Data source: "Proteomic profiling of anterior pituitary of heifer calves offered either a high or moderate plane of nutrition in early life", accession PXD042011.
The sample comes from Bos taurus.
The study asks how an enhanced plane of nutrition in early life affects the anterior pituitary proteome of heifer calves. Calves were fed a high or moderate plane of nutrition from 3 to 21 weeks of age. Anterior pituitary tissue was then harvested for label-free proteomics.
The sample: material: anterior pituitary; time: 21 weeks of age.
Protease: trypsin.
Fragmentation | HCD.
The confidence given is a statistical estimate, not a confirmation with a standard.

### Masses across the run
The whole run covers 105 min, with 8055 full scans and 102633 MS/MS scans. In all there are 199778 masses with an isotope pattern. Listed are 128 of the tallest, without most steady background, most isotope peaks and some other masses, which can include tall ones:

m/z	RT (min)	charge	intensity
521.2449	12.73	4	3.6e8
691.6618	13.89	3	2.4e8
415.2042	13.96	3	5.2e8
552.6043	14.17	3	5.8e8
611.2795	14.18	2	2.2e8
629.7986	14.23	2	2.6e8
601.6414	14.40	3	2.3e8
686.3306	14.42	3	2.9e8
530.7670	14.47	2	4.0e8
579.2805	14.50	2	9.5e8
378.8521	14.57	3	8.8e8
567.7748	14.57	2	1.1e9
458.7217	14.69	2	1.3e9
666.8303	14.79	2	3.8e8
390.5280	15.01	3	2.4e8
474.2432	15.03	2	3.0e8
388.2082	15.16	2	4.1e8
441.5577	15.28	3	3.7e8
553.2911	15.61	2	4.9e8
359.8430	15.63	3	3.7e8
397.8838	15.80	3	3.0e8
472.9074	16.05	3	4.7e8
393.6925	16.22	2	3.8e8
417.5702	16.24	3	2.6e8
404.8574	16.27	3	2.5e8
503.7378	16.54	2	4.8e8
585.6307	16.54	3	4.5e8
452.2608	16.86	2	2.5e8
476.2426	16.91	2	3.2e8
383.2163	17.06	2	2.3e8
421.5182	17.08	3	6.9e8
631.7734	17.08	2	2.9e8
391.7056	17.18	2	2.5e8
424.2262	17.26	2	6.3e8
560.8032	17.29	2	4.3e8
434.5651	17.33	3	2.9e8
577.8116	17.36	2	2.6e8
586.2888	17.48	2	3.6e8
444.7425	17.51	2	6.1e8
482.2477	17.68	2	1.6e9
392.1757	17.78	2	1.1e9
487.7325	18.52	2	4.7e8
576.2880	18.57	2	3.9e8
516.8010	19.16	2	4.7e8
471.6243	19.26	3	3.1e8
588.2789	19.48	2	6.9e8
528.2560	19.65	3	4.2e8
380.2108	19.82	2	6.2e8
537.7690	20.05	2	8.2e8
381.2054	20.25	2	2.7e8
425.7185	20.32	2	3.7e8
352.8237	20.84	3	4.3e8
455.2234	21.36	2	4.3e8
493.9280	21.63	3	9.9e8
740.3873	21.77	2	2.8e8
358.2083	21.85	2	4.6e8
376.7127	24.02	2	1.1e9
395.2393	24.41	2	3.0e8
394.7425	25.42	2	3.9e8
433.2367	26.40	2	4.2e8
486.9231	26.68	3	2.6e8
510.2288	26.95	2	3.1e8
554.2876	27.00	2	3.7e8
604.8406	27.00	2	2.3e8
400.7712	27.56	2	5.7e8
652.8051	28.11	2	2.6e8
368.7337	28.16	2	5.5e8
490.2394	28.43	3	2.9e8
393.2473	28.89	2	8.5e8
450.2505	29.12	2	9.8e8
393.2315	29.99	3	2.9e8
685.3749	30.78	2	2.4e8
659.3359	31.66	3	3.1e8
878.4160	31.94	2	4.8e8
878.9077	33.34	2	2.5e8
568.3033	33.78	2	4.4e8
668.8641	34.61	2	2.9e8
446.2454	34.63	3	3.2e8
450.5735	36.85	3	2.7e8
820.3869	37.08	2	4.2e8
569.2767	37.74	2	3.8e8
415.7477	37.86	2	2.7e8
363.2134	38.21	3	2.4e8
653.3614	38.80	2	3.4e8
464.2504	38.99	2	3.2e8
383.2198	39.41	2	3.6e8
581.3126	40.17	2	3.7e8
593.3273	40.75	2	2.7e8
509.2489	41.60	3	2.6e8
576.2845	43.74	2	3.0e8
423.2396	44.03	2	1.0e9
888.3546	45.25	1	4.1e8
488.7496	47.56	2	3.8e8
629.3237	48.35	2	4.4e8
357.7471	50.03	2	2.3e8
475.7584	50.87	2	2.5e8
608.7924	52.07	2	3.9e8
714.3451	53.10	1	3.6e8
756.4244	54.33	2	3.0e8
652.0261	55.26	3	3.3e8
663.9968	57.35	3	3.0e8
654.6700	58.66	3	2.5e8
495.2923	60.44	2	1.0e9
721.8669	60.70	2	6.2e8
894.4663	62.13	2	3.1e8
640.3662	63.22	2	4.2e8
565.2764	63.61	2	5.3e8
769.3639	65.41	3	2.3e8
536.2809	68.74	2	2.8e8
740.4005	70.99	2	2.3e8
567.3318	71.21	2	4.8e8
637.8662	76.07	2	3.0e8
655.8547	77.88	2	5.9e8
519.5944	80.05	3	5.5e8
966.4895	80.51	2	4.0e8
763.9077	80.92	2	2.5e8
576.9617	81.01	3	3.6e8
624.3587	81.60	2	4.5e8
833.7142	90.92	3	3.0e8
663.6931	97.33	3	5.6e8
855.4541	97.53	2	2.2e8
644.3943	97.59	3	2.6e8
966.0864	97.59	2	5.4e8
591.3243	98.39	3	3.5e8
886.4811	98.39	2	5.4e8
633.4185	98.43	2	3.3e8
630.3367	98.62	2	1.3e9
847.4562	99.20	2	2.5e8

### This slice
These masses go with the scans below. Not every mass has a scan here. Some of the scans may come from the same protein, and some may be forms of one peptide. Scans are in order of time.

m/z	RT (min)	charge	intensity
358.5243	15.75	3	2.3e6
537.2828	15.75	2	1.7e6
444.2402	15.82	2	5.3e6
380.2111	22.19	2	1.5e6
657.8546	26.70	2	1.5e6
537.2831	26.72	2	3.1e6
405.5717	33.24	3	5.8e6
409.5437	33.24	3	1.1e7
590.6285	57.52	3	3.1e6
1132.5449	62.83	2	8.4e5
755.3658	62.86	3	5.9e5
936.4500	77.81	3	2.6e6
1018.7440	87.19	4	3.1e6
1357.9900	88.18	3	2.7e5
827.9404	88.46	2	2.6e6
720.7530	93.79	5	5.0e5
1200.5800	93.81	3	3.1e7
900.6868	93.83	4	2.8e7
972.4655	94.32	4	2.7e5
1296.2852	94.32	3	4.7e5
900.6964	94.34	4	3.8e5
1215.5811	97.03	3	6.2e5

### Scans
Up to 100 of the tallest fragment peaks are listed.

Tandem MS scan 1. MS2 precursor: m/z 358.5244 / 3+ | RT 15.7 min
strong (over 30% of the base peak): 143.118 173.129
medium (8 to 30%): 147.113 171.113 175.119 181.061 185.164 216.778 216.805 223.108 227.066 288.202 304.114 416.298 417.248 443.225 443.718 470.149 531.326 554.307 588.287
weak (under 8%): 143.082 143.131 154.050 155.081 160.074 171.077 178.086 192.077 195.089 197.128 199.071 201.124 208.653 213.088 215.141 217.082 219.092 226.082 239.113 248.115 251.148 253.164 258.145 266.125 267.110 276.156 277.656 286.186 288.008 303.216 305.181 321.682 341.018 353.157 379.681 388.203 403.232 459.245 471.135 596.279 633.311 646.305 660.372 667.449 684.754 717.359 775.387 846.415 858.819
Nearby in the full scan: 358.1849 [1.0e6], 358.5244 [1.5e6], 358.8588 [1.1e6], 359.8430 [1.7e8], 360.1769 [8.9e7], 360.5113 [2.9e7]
Leading candidate: GLQDEDLRK
Certainty: firm
Lower-ranked matches: none found
Fragment matches: 143.12 = a2 | 147.11 = y1 | 171.11 = b2 | 208.65 = y3++ | 286.19 = y2-NH3 | 303.22 = y2 | 321.68 = y5-H2O++ | 379.68 = y6-NH3++ | 388.20 = y6++ | 416.30 = y3 | 443.23 = y7-H2O++ | 443.72 = y7-NH3++ | 531.33 = y4 | 660.37 = y5 | 775.39 = y6

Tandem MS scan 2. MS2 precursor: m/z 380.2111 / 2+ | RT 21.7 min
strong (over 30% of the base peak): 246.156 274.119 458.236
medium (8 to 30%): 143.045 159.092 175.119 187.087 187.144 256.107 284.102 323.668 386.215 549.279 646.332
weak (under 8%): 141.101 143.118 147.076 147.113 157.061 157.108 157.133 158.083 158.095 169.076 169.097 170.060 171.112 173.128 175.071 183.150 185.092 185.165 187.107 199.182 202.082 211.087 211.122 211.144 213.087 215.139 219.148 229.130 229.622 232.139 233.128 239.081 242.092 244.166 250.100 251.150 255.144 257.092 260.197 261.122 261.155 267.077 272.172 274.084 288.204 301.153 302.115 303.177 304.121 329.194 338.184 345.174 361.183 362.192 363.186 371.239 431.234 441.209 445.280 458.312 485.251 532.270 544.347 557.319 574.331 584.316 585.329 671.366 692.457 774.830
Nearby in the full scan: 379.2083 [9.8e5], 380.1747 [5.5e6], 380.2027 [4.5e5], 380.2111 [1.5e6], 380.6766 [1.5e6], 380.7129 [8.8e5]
Leading candidate: LPYGPGR
Certainty: firm
Lower-ranked matches: none found
Fragment matches: 157.11 = y1-H2O | 158.10 = y1-NH3 | 175.12 = y1 | 183.15 = a2 | 211.14 = b2 | 232.14 = y2 | 323.67 = y6++ | 329.19 = y3 | 386.22 = y4 | 431.23 = b4 | 549.28 = y5 | 646.33 = y6

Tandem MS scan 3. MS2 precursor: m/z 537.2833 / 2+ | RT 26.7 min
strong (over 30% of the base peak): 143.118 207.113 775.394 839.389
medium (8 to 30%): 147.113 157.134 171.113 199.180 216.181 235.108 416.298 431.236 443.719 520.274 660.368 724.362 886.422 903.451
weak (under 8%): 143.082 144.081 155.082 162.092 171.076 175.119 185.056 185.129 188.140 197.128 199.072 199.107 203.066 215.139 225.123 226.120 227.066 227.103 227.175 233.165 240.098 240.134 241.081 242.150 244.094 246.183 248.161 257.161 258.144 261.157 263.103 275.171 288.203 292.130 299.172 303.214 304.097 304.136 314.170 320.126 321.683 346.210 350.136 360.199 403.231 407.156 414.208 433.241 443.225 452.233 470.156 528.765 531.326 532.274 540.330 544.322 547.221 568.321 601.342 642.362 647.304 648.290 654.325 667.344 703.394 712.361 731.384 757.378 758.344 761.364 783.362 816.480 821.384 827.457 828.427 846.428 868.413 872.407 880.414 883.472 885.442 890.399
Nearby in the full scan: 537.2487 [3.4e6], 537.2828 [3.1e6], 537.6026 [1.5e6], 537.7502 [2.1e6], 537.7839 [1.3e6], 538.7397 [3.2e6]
Same neutral mass as scan 1, in a different charge state, but 11 min later. Recurring here: that scan's b2, y1, y2, y3, y4, y5 and y6.
Leading candidate: GLQDEDLRK
Certainty: firm
Lower-ranked matches: none found
Fragment matches: 143.12 = a2 | 147.11 = y1 | 171.11 = b2 | 257.16 = y4-H2O++ | 299.17 = b3 | 303.21 = y2 | 321.68 = y5-H2O++ | 416.30 = y3 | 443.23 = y7-H2O++ | 443.72 = y7-NH3++ | 452.23 = y7++ | 528.77 = precursor-NH3++ | 531.33 = y4 | 642.36 = y5-H2O | 660.37 = y5 | 757.38 = y6-H2O | 775.39 = y6 | 885.44 = y7-H2O | 886.42 = y7-NH3 | 903.45 = y7

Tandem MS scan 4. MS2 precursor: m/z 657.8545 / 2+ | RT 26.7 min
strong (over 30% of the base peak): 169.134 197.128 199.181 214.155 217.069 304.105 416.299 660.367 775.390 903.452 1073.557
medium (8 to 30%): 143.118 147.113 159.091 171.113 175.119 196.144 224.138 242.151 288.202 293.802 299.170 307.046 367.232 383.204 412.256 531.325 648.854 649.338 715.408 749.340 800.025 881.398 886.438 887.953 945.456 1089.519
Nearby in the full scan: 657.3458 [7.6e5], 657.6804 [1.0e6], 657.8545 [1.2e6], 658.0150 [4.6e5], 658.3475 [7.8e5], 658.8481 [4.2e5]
Against scan 3, the neutral mass is about 241.14 Da heavier. The two peak together, so the shorter may have broken off the longer in the ion source. Recurring here: scan 3's y1, y3, y4, y5, y6 and y7. Moved by the same mass: scan 3's b2 to 412.26 (b4 here).
Leading candidate: QLGLQDEDLRK
Certainty: firm
Lower-ranked matches: none found
Fragment matches: 143.12 = int(LG-CO) | 147.11 = y1 | 171.11 = int(LG) | 214.16 = a2 | 224.14 = b2-H2O | 242.15 = b2 | 299.17 = b3 | 412.26 = b4 | 416.30 = y3 | 531.33 = y4 | 648.85 = precursor-H2O++ | 649.34 = precursor-NH3++ | 660.37 = y5 | 775.39 = y6 | 881.40 = b8-H2O | 903.45 = y7 | 1073.56 = y9

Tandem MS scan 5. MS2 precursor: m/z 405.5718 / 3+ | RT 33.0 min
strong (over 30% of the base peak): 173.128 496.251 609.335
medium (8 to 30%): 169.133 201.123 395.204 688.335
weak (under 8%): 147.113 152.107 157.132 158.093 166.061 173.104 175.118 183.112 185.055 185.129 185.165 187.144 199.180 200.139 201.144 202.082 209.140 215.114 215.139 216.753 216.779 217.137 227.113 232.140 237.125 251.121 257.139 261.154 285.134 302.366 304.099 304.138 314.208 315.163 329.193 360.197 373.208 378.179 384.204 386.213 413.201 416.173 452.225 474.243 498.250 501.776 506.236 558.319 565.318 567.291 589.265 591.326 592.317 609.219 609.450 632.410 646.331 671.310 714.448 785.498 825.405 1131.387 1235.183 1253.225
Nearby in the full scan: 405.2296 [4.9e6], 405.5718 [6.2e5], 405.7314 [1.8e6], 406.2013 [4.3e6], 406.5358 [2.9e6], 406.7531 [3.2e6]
Relative to scan 2, the neutral mass is about 455.29 Da heavier. The peaks in common include that scan's y1, y2, y3, y4 and y6.
Leading candidate: VLSRLPYGPGR
Certainty: good
Lower-ranked matches: none found
Fragment matches: 158.09 = y1-NH3 | 175.12 = y1 | 185.17 = a2 | 215.11 = y2-NH3 | 232.14 = y2 | 329.19 = y3 | 386.21 = y4 | 501.78 = y9++ | 558.32 = y10++ | 646.33 = y6
Probable co-eluting peptide: LMFHVDNGAGR/3 at m/z 406.20, with 360.20 = y4 | 474.24 = y5 | 589.27 = y6 | 688.34 = y7

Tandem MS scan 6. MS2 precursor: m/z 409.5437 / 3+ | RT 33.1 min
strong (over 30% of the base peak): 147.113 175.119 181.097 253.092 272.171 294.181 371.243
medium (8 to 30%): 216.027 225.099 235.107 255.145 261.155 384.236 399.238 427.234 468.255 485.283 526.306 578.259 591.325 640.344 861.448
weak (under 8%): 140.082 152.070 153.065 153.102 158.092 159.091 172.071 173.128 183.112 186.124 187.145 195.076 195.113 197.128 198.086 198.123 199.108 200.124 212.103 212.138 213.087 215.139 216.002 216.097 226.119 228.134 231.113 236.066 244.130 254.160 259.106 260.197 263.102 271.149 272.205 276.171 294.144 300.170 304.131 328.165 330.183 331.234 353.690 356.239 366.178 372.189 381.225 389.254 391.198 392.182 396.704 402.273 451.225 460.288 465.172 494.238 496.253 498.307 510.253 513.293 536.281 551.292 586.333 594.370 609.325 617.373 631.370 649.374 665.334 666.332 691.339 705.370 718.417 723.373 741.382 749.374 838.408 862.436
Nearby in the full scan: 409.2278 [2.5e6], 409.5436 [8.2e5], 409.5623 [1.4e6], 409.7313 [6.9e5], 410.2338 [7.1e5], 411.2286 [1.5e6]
Leading candidate: LDHPDLFQNK
Certainty: fair
Lower-ranked matches: none found
Fragment matches: 147.11 = y1 | 195.11 = y3++ | 244.13 = y2-NH3 | 261.16 = y2 | 366.18 = b3 | 372.19 = y3-NH3 | 536.28 = y4 | 578.26 = b5 | 649.37 = y5 | 691.34 = b6 | 838.41 = b7 | 861.45 = y7

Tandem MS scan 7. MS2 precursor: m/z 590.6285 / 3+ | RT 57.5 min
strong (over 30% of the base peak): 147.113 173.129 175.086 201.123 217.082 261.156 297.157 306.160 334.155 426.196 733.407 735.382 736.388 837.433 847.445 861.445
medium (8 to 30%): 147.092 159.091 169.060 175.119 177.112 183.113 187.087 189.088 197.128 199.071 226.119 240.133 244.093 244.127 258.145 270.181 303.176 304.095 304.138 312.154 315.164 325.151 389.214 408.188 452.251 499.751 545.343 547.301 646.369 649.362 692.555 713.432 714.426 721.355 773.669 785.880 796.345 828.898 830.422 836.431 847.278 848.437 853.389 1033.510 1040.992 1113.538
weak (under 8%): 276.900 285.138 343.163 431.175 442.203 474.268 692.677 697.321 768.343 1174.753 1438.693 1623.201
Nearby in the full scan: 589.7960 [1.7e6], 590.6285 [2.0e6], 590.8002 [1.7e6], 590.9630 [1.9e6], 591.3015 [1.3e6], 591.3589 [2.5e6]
Leading candidate: ISEVDLDHPDLFQNK
Certainty: firm
Lower-ranked matches: none found
Fragment matches: 147.11 = y1 | 173.13 = a2 | 183.11 = b2-H2O | 201.12 = b2 | 244.13 = y2-NH3 | 261.16 = y2 | 312.15 = b3-H2O | 389.21 = y3 | 431.18 = int(SEVD) | 499.75 = y8++ | 649.36 = y5 | 828.90 = y14++ | 861.45 = y7 | 1113.54 = y9

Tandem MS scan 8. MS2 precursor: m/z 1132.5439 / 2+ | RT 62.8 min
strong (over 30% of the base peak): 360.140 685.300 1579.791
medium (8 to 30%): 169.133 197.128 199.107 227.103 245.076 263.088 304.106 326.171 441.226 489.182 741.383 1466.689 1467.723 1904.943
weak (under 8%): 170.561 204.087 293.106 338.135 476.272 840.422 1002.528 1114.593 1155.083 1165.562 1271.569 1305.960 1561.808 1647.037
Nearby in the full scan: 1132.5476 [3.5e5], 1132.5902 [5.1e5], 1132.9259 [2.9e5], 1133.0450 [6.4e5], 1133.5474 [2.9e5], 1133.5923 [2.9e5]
Leading candidate: TGEKPVEPEQELEIPVEPED
Certainty: good
Lower-ranked matches: none found
Fragment matches: 169.13 = int(PV-CO) | 197.13 = int(PV) | 199.11 = int(EP-CO) | 227.10 = int(EP) | 245.08 = y2-H2O | 263.09 = y2 | 326.17 = int(PVE) | 360.14 = y3 | 489.18 = y4 | 685.30 = y6 | 741.38 = b7 | 1466.69 = b13 | 1579.79 = b14 | 1904.94 = b17

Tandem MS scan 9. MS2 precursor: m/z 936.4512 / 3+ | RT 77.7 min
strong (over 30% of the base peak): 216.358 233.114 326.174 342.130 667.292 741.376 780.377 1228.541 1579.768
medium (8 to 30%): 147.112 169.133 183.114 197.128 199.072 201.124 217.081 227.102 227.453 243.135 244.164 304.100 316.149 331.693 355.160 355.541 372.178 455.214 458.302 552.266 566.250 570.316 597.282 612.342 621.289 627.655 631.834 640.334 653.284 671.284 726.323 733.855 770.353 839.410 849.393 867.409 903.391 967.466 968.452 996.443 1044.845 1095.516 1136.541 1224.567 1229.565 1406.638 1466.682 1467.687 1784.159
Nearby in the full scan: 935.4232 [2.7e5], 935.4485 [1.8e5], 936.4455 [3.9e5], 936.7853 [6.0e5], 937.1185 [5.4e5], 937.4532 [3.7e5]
Compared with scan 8, this peptide measures about 543.26 Da heavier. The peaks in common include scan 8's b7, b13 and b14. Moved by the same mass: scan 8's y3 to 903.39 (y8 here), y6 to 1228.54 (y11 here).
Leading candidate: TGEKPVEPEQELEIPVEPEDISEVD
Certainty: good
Lower-ranked matches: none found
Fragment matches: 233.11 = y2 | 316.15 = int(DIS) | 342.13 = int(PED) | 355.16 = int(PEQ) | 455.21 = int(VEPE) | 552.27 = int(PVEPE) | 597.28 = int(PEQEL) | 612.34 = b6 | 667.29 = int(PVEPED) | 671.28 = int(PEDISE) | 726.32 = int(PEQELE) | 733.86 = b13++ | 741.38 = b7 | 903.39 = y8 | 967.47 = b9 | 1095.52 = b10 | 1224.57 = b11 | 1228.54 = y11 | 1466.68 = b13 | 1467.69 = b13 isotope | 1579.77 = b14

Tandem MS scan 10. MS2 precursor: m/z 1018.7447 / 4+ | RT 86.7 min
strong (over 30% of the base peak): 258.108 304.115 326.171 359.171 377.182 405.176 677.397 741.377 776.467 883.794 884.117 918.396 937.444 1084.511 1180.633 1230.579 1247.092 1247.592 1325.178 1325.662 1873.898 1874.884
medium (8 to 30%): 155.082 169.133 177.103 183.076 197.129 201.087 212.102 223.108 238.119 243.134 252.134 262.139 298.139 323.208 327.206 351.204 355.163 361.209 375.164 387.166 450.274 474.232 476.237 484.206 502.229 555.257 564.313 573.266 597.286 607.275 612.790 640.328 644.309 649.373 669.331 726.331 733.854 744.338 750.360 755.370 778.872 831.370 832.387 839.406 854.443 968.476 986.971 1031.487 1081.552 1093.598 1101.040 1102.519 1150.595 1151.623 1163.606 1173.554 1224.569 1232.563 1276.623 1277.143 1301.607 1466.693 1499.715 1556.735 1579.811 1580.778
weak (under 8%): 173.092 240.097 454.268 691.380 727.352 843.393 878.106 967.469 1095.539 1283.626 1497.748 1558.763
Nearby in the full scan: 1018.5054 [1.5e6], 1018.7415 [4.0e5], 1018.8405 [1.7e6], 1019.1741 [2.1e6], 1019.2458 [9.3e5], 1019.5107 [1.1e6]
Leading candidate: TGEKPVEPEQELEIPVEPEDISEVDLDH[Carbamidomethyl]PDLFQNK
Certainty: speculative
Lower-ranked matches: TGEKPVEPEQELEIPVEPEDISEVDLDHPD[Carbamidomethyl]LFQNK (speculative)
Fragment matches for the leading candidate: 612.79 = b11++ | 649.37 = y5 | 669.33 = b12++ | 733.85 = b13++ | 741.38 = b7 | 967.47 = b9 | 968.48 = b9 isotope | 1084.51 = y18++ | 1095.54 = b10 | 1224.57 = b11 | 1247.09 = y21++ | 1247.59 = y21++ isotope | 1283.63 = y10 | 1466.69 = b13 | 1497.75 = y12 | 1579.81 = b14

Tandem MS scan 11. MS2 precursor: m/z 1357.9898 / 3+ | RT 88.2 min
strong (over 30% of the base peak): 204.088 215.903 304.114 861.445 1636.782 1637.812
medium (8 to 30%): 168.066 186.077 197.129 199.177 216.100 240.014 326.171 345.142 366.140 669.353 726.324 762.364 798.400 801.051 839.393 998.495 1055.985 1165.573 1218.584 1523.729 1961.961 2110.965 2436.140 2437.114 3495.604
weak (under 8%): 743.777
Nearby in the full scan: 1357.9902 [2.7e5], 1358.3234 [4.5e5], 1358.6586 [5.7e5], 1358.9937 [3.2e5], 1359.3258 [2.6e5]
Leading candidate: [Carbamidomethyl]-TGEKPVEPEQELEIPVEPEDISEVDLDHPDLFQNK
Certainty: speculative
Lower-ranked matches: none found
Fragment matches: 197.13 = int(PV) | 216.10 = b2 | 326.17 = b6-H2O++ | 345.14 = b3 | 669.35 = b6 | 762.36 = b13++ | 798.40 = b7 | 861.45 = y7 | 998.50 = y8 | 1055.99 = y18++ | 1218.58 = y21++ | 1523.73 = b13 | 1636.78 = b14 | 1637.81 = y28++ | 1961.96 = b17 | 2110.97 = y18 | 2436.14 = y21

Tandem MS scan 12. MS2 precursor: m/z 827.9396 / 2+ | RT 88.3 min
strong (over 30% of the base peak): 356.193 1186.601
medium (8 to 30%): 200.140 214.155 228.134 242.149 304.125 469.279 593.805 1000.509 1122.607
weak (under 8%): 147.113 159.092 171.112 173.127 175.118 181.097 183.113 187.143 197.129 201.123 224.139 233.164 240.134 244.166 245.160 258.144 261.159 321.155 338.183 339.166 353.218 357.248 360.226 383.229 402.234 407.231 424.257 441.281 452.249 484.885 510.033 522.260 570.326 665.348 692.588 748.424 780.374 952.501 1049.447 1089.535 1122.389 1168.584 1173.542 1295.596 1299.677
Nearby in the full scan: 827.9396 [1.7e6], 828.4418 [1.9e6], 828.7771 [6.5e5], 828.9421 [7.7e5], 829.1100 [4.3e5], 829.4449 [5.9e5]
Leading candidate: NLQIPPEDLIDM[Oxidation]LK
Certainty: firm
Lower-ranked matches: none found
Fragment matches: 147.11 = y1 | 200.14 = a2 | 214.16 = int(LQ-CO) | 228.13 = b2 | 242.15 = int(LQ) | 338.18 = b3-H2O | 339.17 = b3-NH3 | 356.19 = b3 | 407.23 = y3 | 441.28 = a4 | 452.25 = b4-NH3 | 469.28 = b4 | 522.26 = y4 | 593.81 = y10++ | 665.35 = int(PPEDLI) | 748.42 = y6 | 1122.61 = y10-CH4SO | 1168.58 = y10-H2O | 1186.60 = y10 | 1299.68 = y11

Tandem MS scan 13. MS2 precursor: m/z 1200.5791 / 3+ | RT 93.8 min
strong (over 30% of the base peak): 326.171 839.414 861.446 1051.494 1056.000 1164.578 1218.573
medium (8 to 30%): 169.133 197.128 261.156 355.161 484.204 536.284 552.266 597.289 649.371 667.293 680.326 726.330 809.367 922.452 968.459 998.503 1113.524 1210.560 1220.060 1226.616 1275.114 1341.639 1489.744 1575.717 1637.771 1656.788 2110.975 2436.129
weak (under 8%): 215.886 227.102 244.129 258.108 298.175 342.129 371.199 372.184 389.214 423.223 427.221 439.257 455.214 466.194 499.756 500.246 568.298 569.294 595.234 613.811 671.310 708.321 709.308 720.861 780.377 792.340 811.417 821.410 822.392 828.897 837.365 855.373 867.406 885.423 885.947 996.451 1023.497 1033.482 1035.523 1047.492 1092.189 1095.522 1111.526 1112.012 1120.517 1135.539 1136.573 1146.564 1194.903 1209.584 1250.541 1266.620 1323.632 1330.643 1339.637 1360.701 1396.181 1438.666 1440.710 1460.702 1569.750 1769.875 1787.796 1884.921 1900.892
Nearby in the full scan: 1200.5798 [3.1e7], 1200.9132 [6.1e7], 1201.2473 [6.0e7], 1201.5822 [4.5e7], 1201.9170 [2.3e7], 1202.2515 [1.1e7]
Relative to scan 7, the neutral mass is about 1829.85 Da heavier. The peaks in common include that scan's y2, y3, y5, y7, y8++, y9 and y14++.
Leading candidate: PVEPEQELEIPVEPEDISEVDLDHPDLFQNK
Certainty: firm
Lower-ranked matches: none found
Fragment matches: 169.13 = a2 | 197.13 = b2 | 227.10 = int(EP) | 244.13 = y2-NH3 | 258.11 = int(EQ) | 261.16 = y2 | 298.18 = a3 | 326.17 = b3 | 342.13 = int(PED) | 355.16 = int(PEQ) | 372.18 = y3-NH3 | 389.21 = y3 | 423.22 = b4 | 439.26 = int(EIPV) | 455.21 = int(VEPE) | 484.20 = int(EPEQ) | 499.76 = y8++ | 536.28 = y4 | 552.27 = b5 | 597.29 = int(PEQEL) | 613.81 = y10++ | 649.37 = y5 | 667.29 = int(PVEPED) | 680.33 = b6 | 720.86 = y12++ | 726.33 = int(PEQELE) | 792.34 = b7-NH3 | 809.37 = b7 | 828.90 = y14++ | 861.45 = y7 | 922.45 = b8 | 998.50 = y8 | 1023.50 = a9 | 1033.48 = b9-H2O | 1047.49 = y18-NH3++ | 1051.49 = b9 | 1056.00 = y18++ | 1092.19 = y28+++ | 1095.52 = y9-H2O | 1111.53 = y19-H2O++ | 1112.01 = y19-NH3++ | 1113.52 = y9 | 1120.52 = y19++ | 1146.56 = b10-H2O | 1164.58 = b10 | 1194.90 = precursor-NH3+++ | 1209.58 = y10-NH3 | 1218.57 = y21++ | 1226.62 = y10 | 1266.62 = y22-NH3++ | 1275.11 = y22++ | 1323.63 = y11-H2O | 1330.64 = y23-H2O++ | 1339.64 = y23++ | 1341.64 = y11 | 1360.70 = b12 | 1396.18 = y24++ | 1440.71 = y12 | 1460.70 = y25++ | 1489.74 = b13 | 1569.75 = y13 | 1637.77 = y28++ | 1656.79 = y14 | 1769.88 = y15 | 2110.98 = y18 | 2436.13 = y21

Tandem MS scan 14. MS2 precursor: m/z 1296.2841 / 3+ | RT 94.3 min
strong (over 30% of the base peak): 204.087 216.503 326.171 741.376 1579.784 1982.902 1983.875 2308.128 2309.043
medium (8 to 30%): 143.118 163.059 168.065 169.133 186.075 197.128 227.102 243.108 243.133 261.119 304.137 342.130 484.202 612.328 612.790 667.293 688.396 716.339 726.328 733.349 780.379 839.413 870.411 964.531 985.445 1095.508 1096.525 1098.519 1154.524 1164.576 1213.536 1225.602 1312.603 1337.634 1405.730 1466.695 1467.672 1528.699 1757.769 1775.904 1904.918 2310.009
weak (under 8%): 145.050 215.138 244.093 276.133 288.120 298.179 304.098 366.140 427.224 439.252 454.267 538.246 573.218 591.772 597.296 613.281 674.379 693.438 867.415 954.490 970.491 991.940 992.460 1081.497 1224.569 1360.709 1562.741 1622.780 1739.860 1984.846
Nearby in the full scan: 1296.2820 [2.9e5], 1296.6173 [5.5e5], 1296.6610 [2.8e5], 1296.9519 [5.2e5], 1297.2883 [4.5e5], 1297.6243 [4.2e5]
Compared with scan 9, the neutral mass is about 1079.50 Da heavier. Shared peaks include scan 9's b6, b7, b11, b13 and b14. Shifted by that mass: that scan's y2 to 1312.60 (y11 here), y8 to 1982.90 (y17 here).
Leading candidate: TGEKPVEPEQELEIPVEPEDISEVDLDHPDLFQN
Certainty: firm
Lower-ranked matches: none found
Fragment matches: 243.11 = y2-H2O | 244.09 = y2-NH3 | 261.12 = y2 | 288.12 = b3 | 326.17 = int(PVE) | 342.13 = int(PED) | 439.25 = int(EIPV) | 454.27 = int(EKPV) | 484.20 = int(EPEQ) | 612.33 = b6 | 612.79 = b11++ | 667.29 = int(PVEPED) | 716.34 = y6-NH3 | 726.33 = int(PEQELE) | 733.35 = y6 | 741.38 = b7 | 870.41 = y7 | 985.45 = y8 | 991.94 = y17++ | 1081.50 = y9-NH3 | 1098.52 = y9 | 1154.52 = y20++ | 1213.54 = y10 | 1224.57 = b11 | 1312.60 = y11 | 1337.63 = b12 | 1466.70 = b13 | 1528.70 = y13 | 1562.74 = b14-NH3 | 1579.78 = b14 | 1775.90 = b16 | 1904.92 = b17 | 1982.90 = y17

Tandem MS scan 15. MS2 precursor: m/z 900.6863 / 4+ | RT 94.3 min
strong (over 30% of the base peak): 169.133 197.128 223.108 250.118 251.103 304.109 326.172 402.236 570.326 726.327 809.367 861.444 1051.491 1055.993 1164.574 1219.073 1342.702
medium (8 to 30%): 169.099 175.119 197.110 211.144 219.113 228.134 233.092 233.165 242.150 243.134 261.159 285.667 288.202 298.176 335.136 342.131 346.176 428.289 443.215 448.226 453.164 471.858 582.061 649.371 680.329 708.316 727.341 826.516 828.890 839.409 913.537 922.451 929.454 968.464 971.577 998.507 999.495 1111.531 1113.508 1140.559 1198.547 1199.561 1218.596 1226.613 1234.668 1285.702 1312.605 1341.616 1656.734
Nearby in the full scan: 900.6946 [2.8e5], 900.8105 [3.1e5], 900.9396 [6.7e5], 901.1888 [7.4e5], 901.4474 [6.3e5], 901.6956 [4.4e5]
The same neutral mass as scan 13, at another charge. Shared peaks include that scan's y2, y5, y7, y8, y10, y14++, y18++ and y21++.
Leading candidate: PVEPEQELEIPVEPEDISEVDLDHPDLFQNK
Certainty: good
Lower-ranked matches: none found
Fragment matches: 169.13 = a2 | 197.13 = b2 | 211.14 = int(IP) | 243.13 = int(EL) | 261.16 = y2 | 298.18 = a3 | 326.17 = b3 | 342.13 = int(PED) | 443.22 = int(VDLD) | 649.37 = y5 | 680.33 = b6 | 726.33 = int(PEQELE) | 809.37 = b7 | 828.89 = y14++ | 861.44 = y7 | 922.45 = b8 | 998.51 = y8 | 1051.49 = b9 | 1055.99 = y18++ | 1111.53 = y19-H2O++ | 1164.57 = b10 | 1218.60 = y21++ | 1226.61 = y10 | 1342.70 = b12-H2O

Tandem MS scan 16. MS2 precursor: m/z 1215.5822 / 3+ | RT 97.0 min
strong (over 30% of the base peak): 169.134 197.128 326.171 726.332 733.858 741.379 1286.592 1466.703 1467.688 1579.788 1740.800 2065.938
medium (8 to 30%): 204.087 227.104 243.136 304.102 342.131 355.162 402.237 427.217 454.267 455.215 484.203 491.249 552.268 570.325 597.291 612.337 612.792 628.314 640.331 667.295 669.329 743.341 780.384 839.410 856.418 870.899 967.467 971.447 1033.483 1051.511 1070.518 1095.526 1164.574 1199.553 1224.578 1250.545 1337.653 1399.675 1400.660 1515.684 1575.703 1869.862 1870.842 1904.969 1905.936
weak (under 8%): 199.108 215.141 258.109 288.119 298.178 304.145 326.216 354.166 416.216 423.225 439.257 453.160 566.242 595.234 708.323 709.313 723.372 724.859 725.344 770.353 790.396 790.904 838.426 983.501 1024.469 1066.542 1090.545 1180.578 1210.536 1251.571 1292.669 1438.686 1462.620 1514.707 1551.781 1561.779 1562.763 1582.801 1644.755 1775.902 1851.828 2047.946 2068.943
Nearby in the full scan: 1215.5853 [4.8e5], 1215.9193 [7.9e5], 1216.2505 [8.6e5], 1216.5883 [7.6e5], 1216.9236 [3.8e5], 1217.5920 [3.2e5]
Relative to scan 14, the neutral mass is about 242.11 Da lighter. The peaks in common include scan 14's b6, b7, b11, b11++, b12, b13, b14 and b16. Shifted by that mass: that scan's y6 to 491.25 (y4 here), y7 to 628.31 (y5 here), y8 to 743.34 (y6 here), y9 to 856.42 (y7 here), y10 to 971.45 (y8 here).
Leading candidate: TGEKPVEPEQELEIPVEPEDISEVDLDHPDLF
Certainty: firm
Lower-ranked matches: none found
Fragment matches: 169.13 = int(PV-CO) | 197.13 = int(PV) | 199.11 = int(EP-CO) | 215.14 = int(EL-CO) | 227.10 = int(EP) | 243.14 = int(EL) | 258.11 = int(EQ) | 288.12 = b3 | 326.17 = int(PVE) | 342.13 = int(PED) | 355.16 = int(PEQ) | 416.22 = b4 | 423.23 = int(PVEP) | 439.26 = int(EIPV) | 454.27 = int(EKPV) | 455.22 = int(VEPE) | 484.20 = int(EPEQ) | 491.25 = y4 | 552.27 = int(PVEPE) | 597.29 = int(PEQEL) | 612.34 = b6 | 612.79 = b11++ | 628.31 = y5 | 667.30 = int(PVEPED) | 669.33 = b12++ | 723.37 = b7-H2O | 724.86 = b13-H2O++ | 725.34 = b13-NH3++ | 726.33 = int(PEQELE) | 733.86 = b13++ | 741.38 = b7 | 743.34 = y6 | 790.40 = b14++ | 790.90 = b14++ isotope | 838.43 = b8 | 856.42 = y7 | 870.90 = y15++ | 967.47 = b9 | 971.45 = y8 | 1024.47 = y18-H2O++ | 1033.48 = y18++ | 1070.52 = y9 | 1095.53 = b10 | 1199.55 = y10 | 1224.58 = b11 | 1286.59 = y11 | 1337.65 = b12 | 1399.68 = y12 | 1466.70 = b13 | 1514.71 = y13 | 1561.78 = b14-H2O | 1562.76 = b14-NH3 | 1579.79 = b14 | 1740.80 = y15 | 1775.90 = b16 | 1851.83 = y16-H2O | 1869.86 = y16 | 1904.97 = b17 | 2047.95 = y18-H2O | 2065.94 = y18

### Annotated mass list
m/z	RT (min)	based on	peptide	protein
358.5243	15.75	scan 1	GLQDEDLRK	SCG2
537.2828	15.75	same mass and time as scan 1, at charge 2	GLQDEDLRK	SCG2
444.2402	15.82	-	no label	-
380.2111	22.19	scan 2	LPYGPGR	SCG2
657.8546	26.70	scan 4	QLGLQDEDLRK	SCG2
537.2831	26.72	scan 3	GLQDEDLRK	SCG2
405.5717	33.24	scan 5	VLSRLPYGPGR	SCG2
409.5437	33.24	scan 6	LDHPDLFQNK (uncertain)	SCG2, if the peptide is right
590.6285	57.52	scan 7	ISEVDLDHPDLFQNK	SCG2
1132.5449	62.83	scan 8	TGEKPVEPEQELEIPVEPED	SCG2
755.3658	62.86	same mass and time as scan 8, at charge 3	TGEKPVEPEQELEIPVEPED	SCG2
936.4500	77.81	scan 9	TGEKPVEPEQELEIPVEPEDISEVD	SCG2
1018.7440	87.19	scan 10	TGEKPVEPEQELEIPVEPEDISEVDLDH[Carbamidomethyl]PDLFQNK (only a guess)	SCG2, if the peptide is right
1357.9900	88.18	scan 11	[Carbamidomethyl]-TGEKPVEPEQELEIPVEPEDISEVDLDHPDLFQNK (only a guess)	SCG2, if the peptide is right
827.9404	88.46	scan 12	NLQIPPEDLIDM[Oxidation]LK	SCG2
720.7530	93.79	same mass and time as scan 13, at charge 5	PVEPEQELEIPVEPEDISEVDLDHPDLFQNK	SCG2
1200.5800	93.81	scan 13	PVEPEQELEIPVEPEDISEVDLDHPDLFQNK	SCG2
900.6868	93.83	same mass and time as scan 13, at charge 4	PVEPEQELEIPVEPEDISEVDLDHPDLFQNK	SCG2
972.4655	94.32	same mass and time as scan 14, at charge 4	TGEKPVEPEQELEIPVEPEDISEVDLDHPDLFQN	SCG2
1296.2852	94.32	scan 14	TGEKPVEPEQELEIPVEPEDISEVDLDHPDLFQN	SCG2
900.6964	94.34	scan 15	PVEPEQELEIPVEPEDISEVDLDHPDLFQNK	SCG2
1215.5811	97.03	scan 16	TGEKPVEPEQELEIPVEPEDISEVDLDHPDLF	SCG2

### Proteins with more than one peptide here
- Scans 1, 2, 3, 4, 5, 7, 8, 9, 12, 13, 14, 15 and 16: 11 peptides of Secretogranin-2 (SCG2, P20616). These scans cover residues 286-296, 356-404 and 458-468 of its 613 residues. Scans 6, 10 and 11 may belong here too.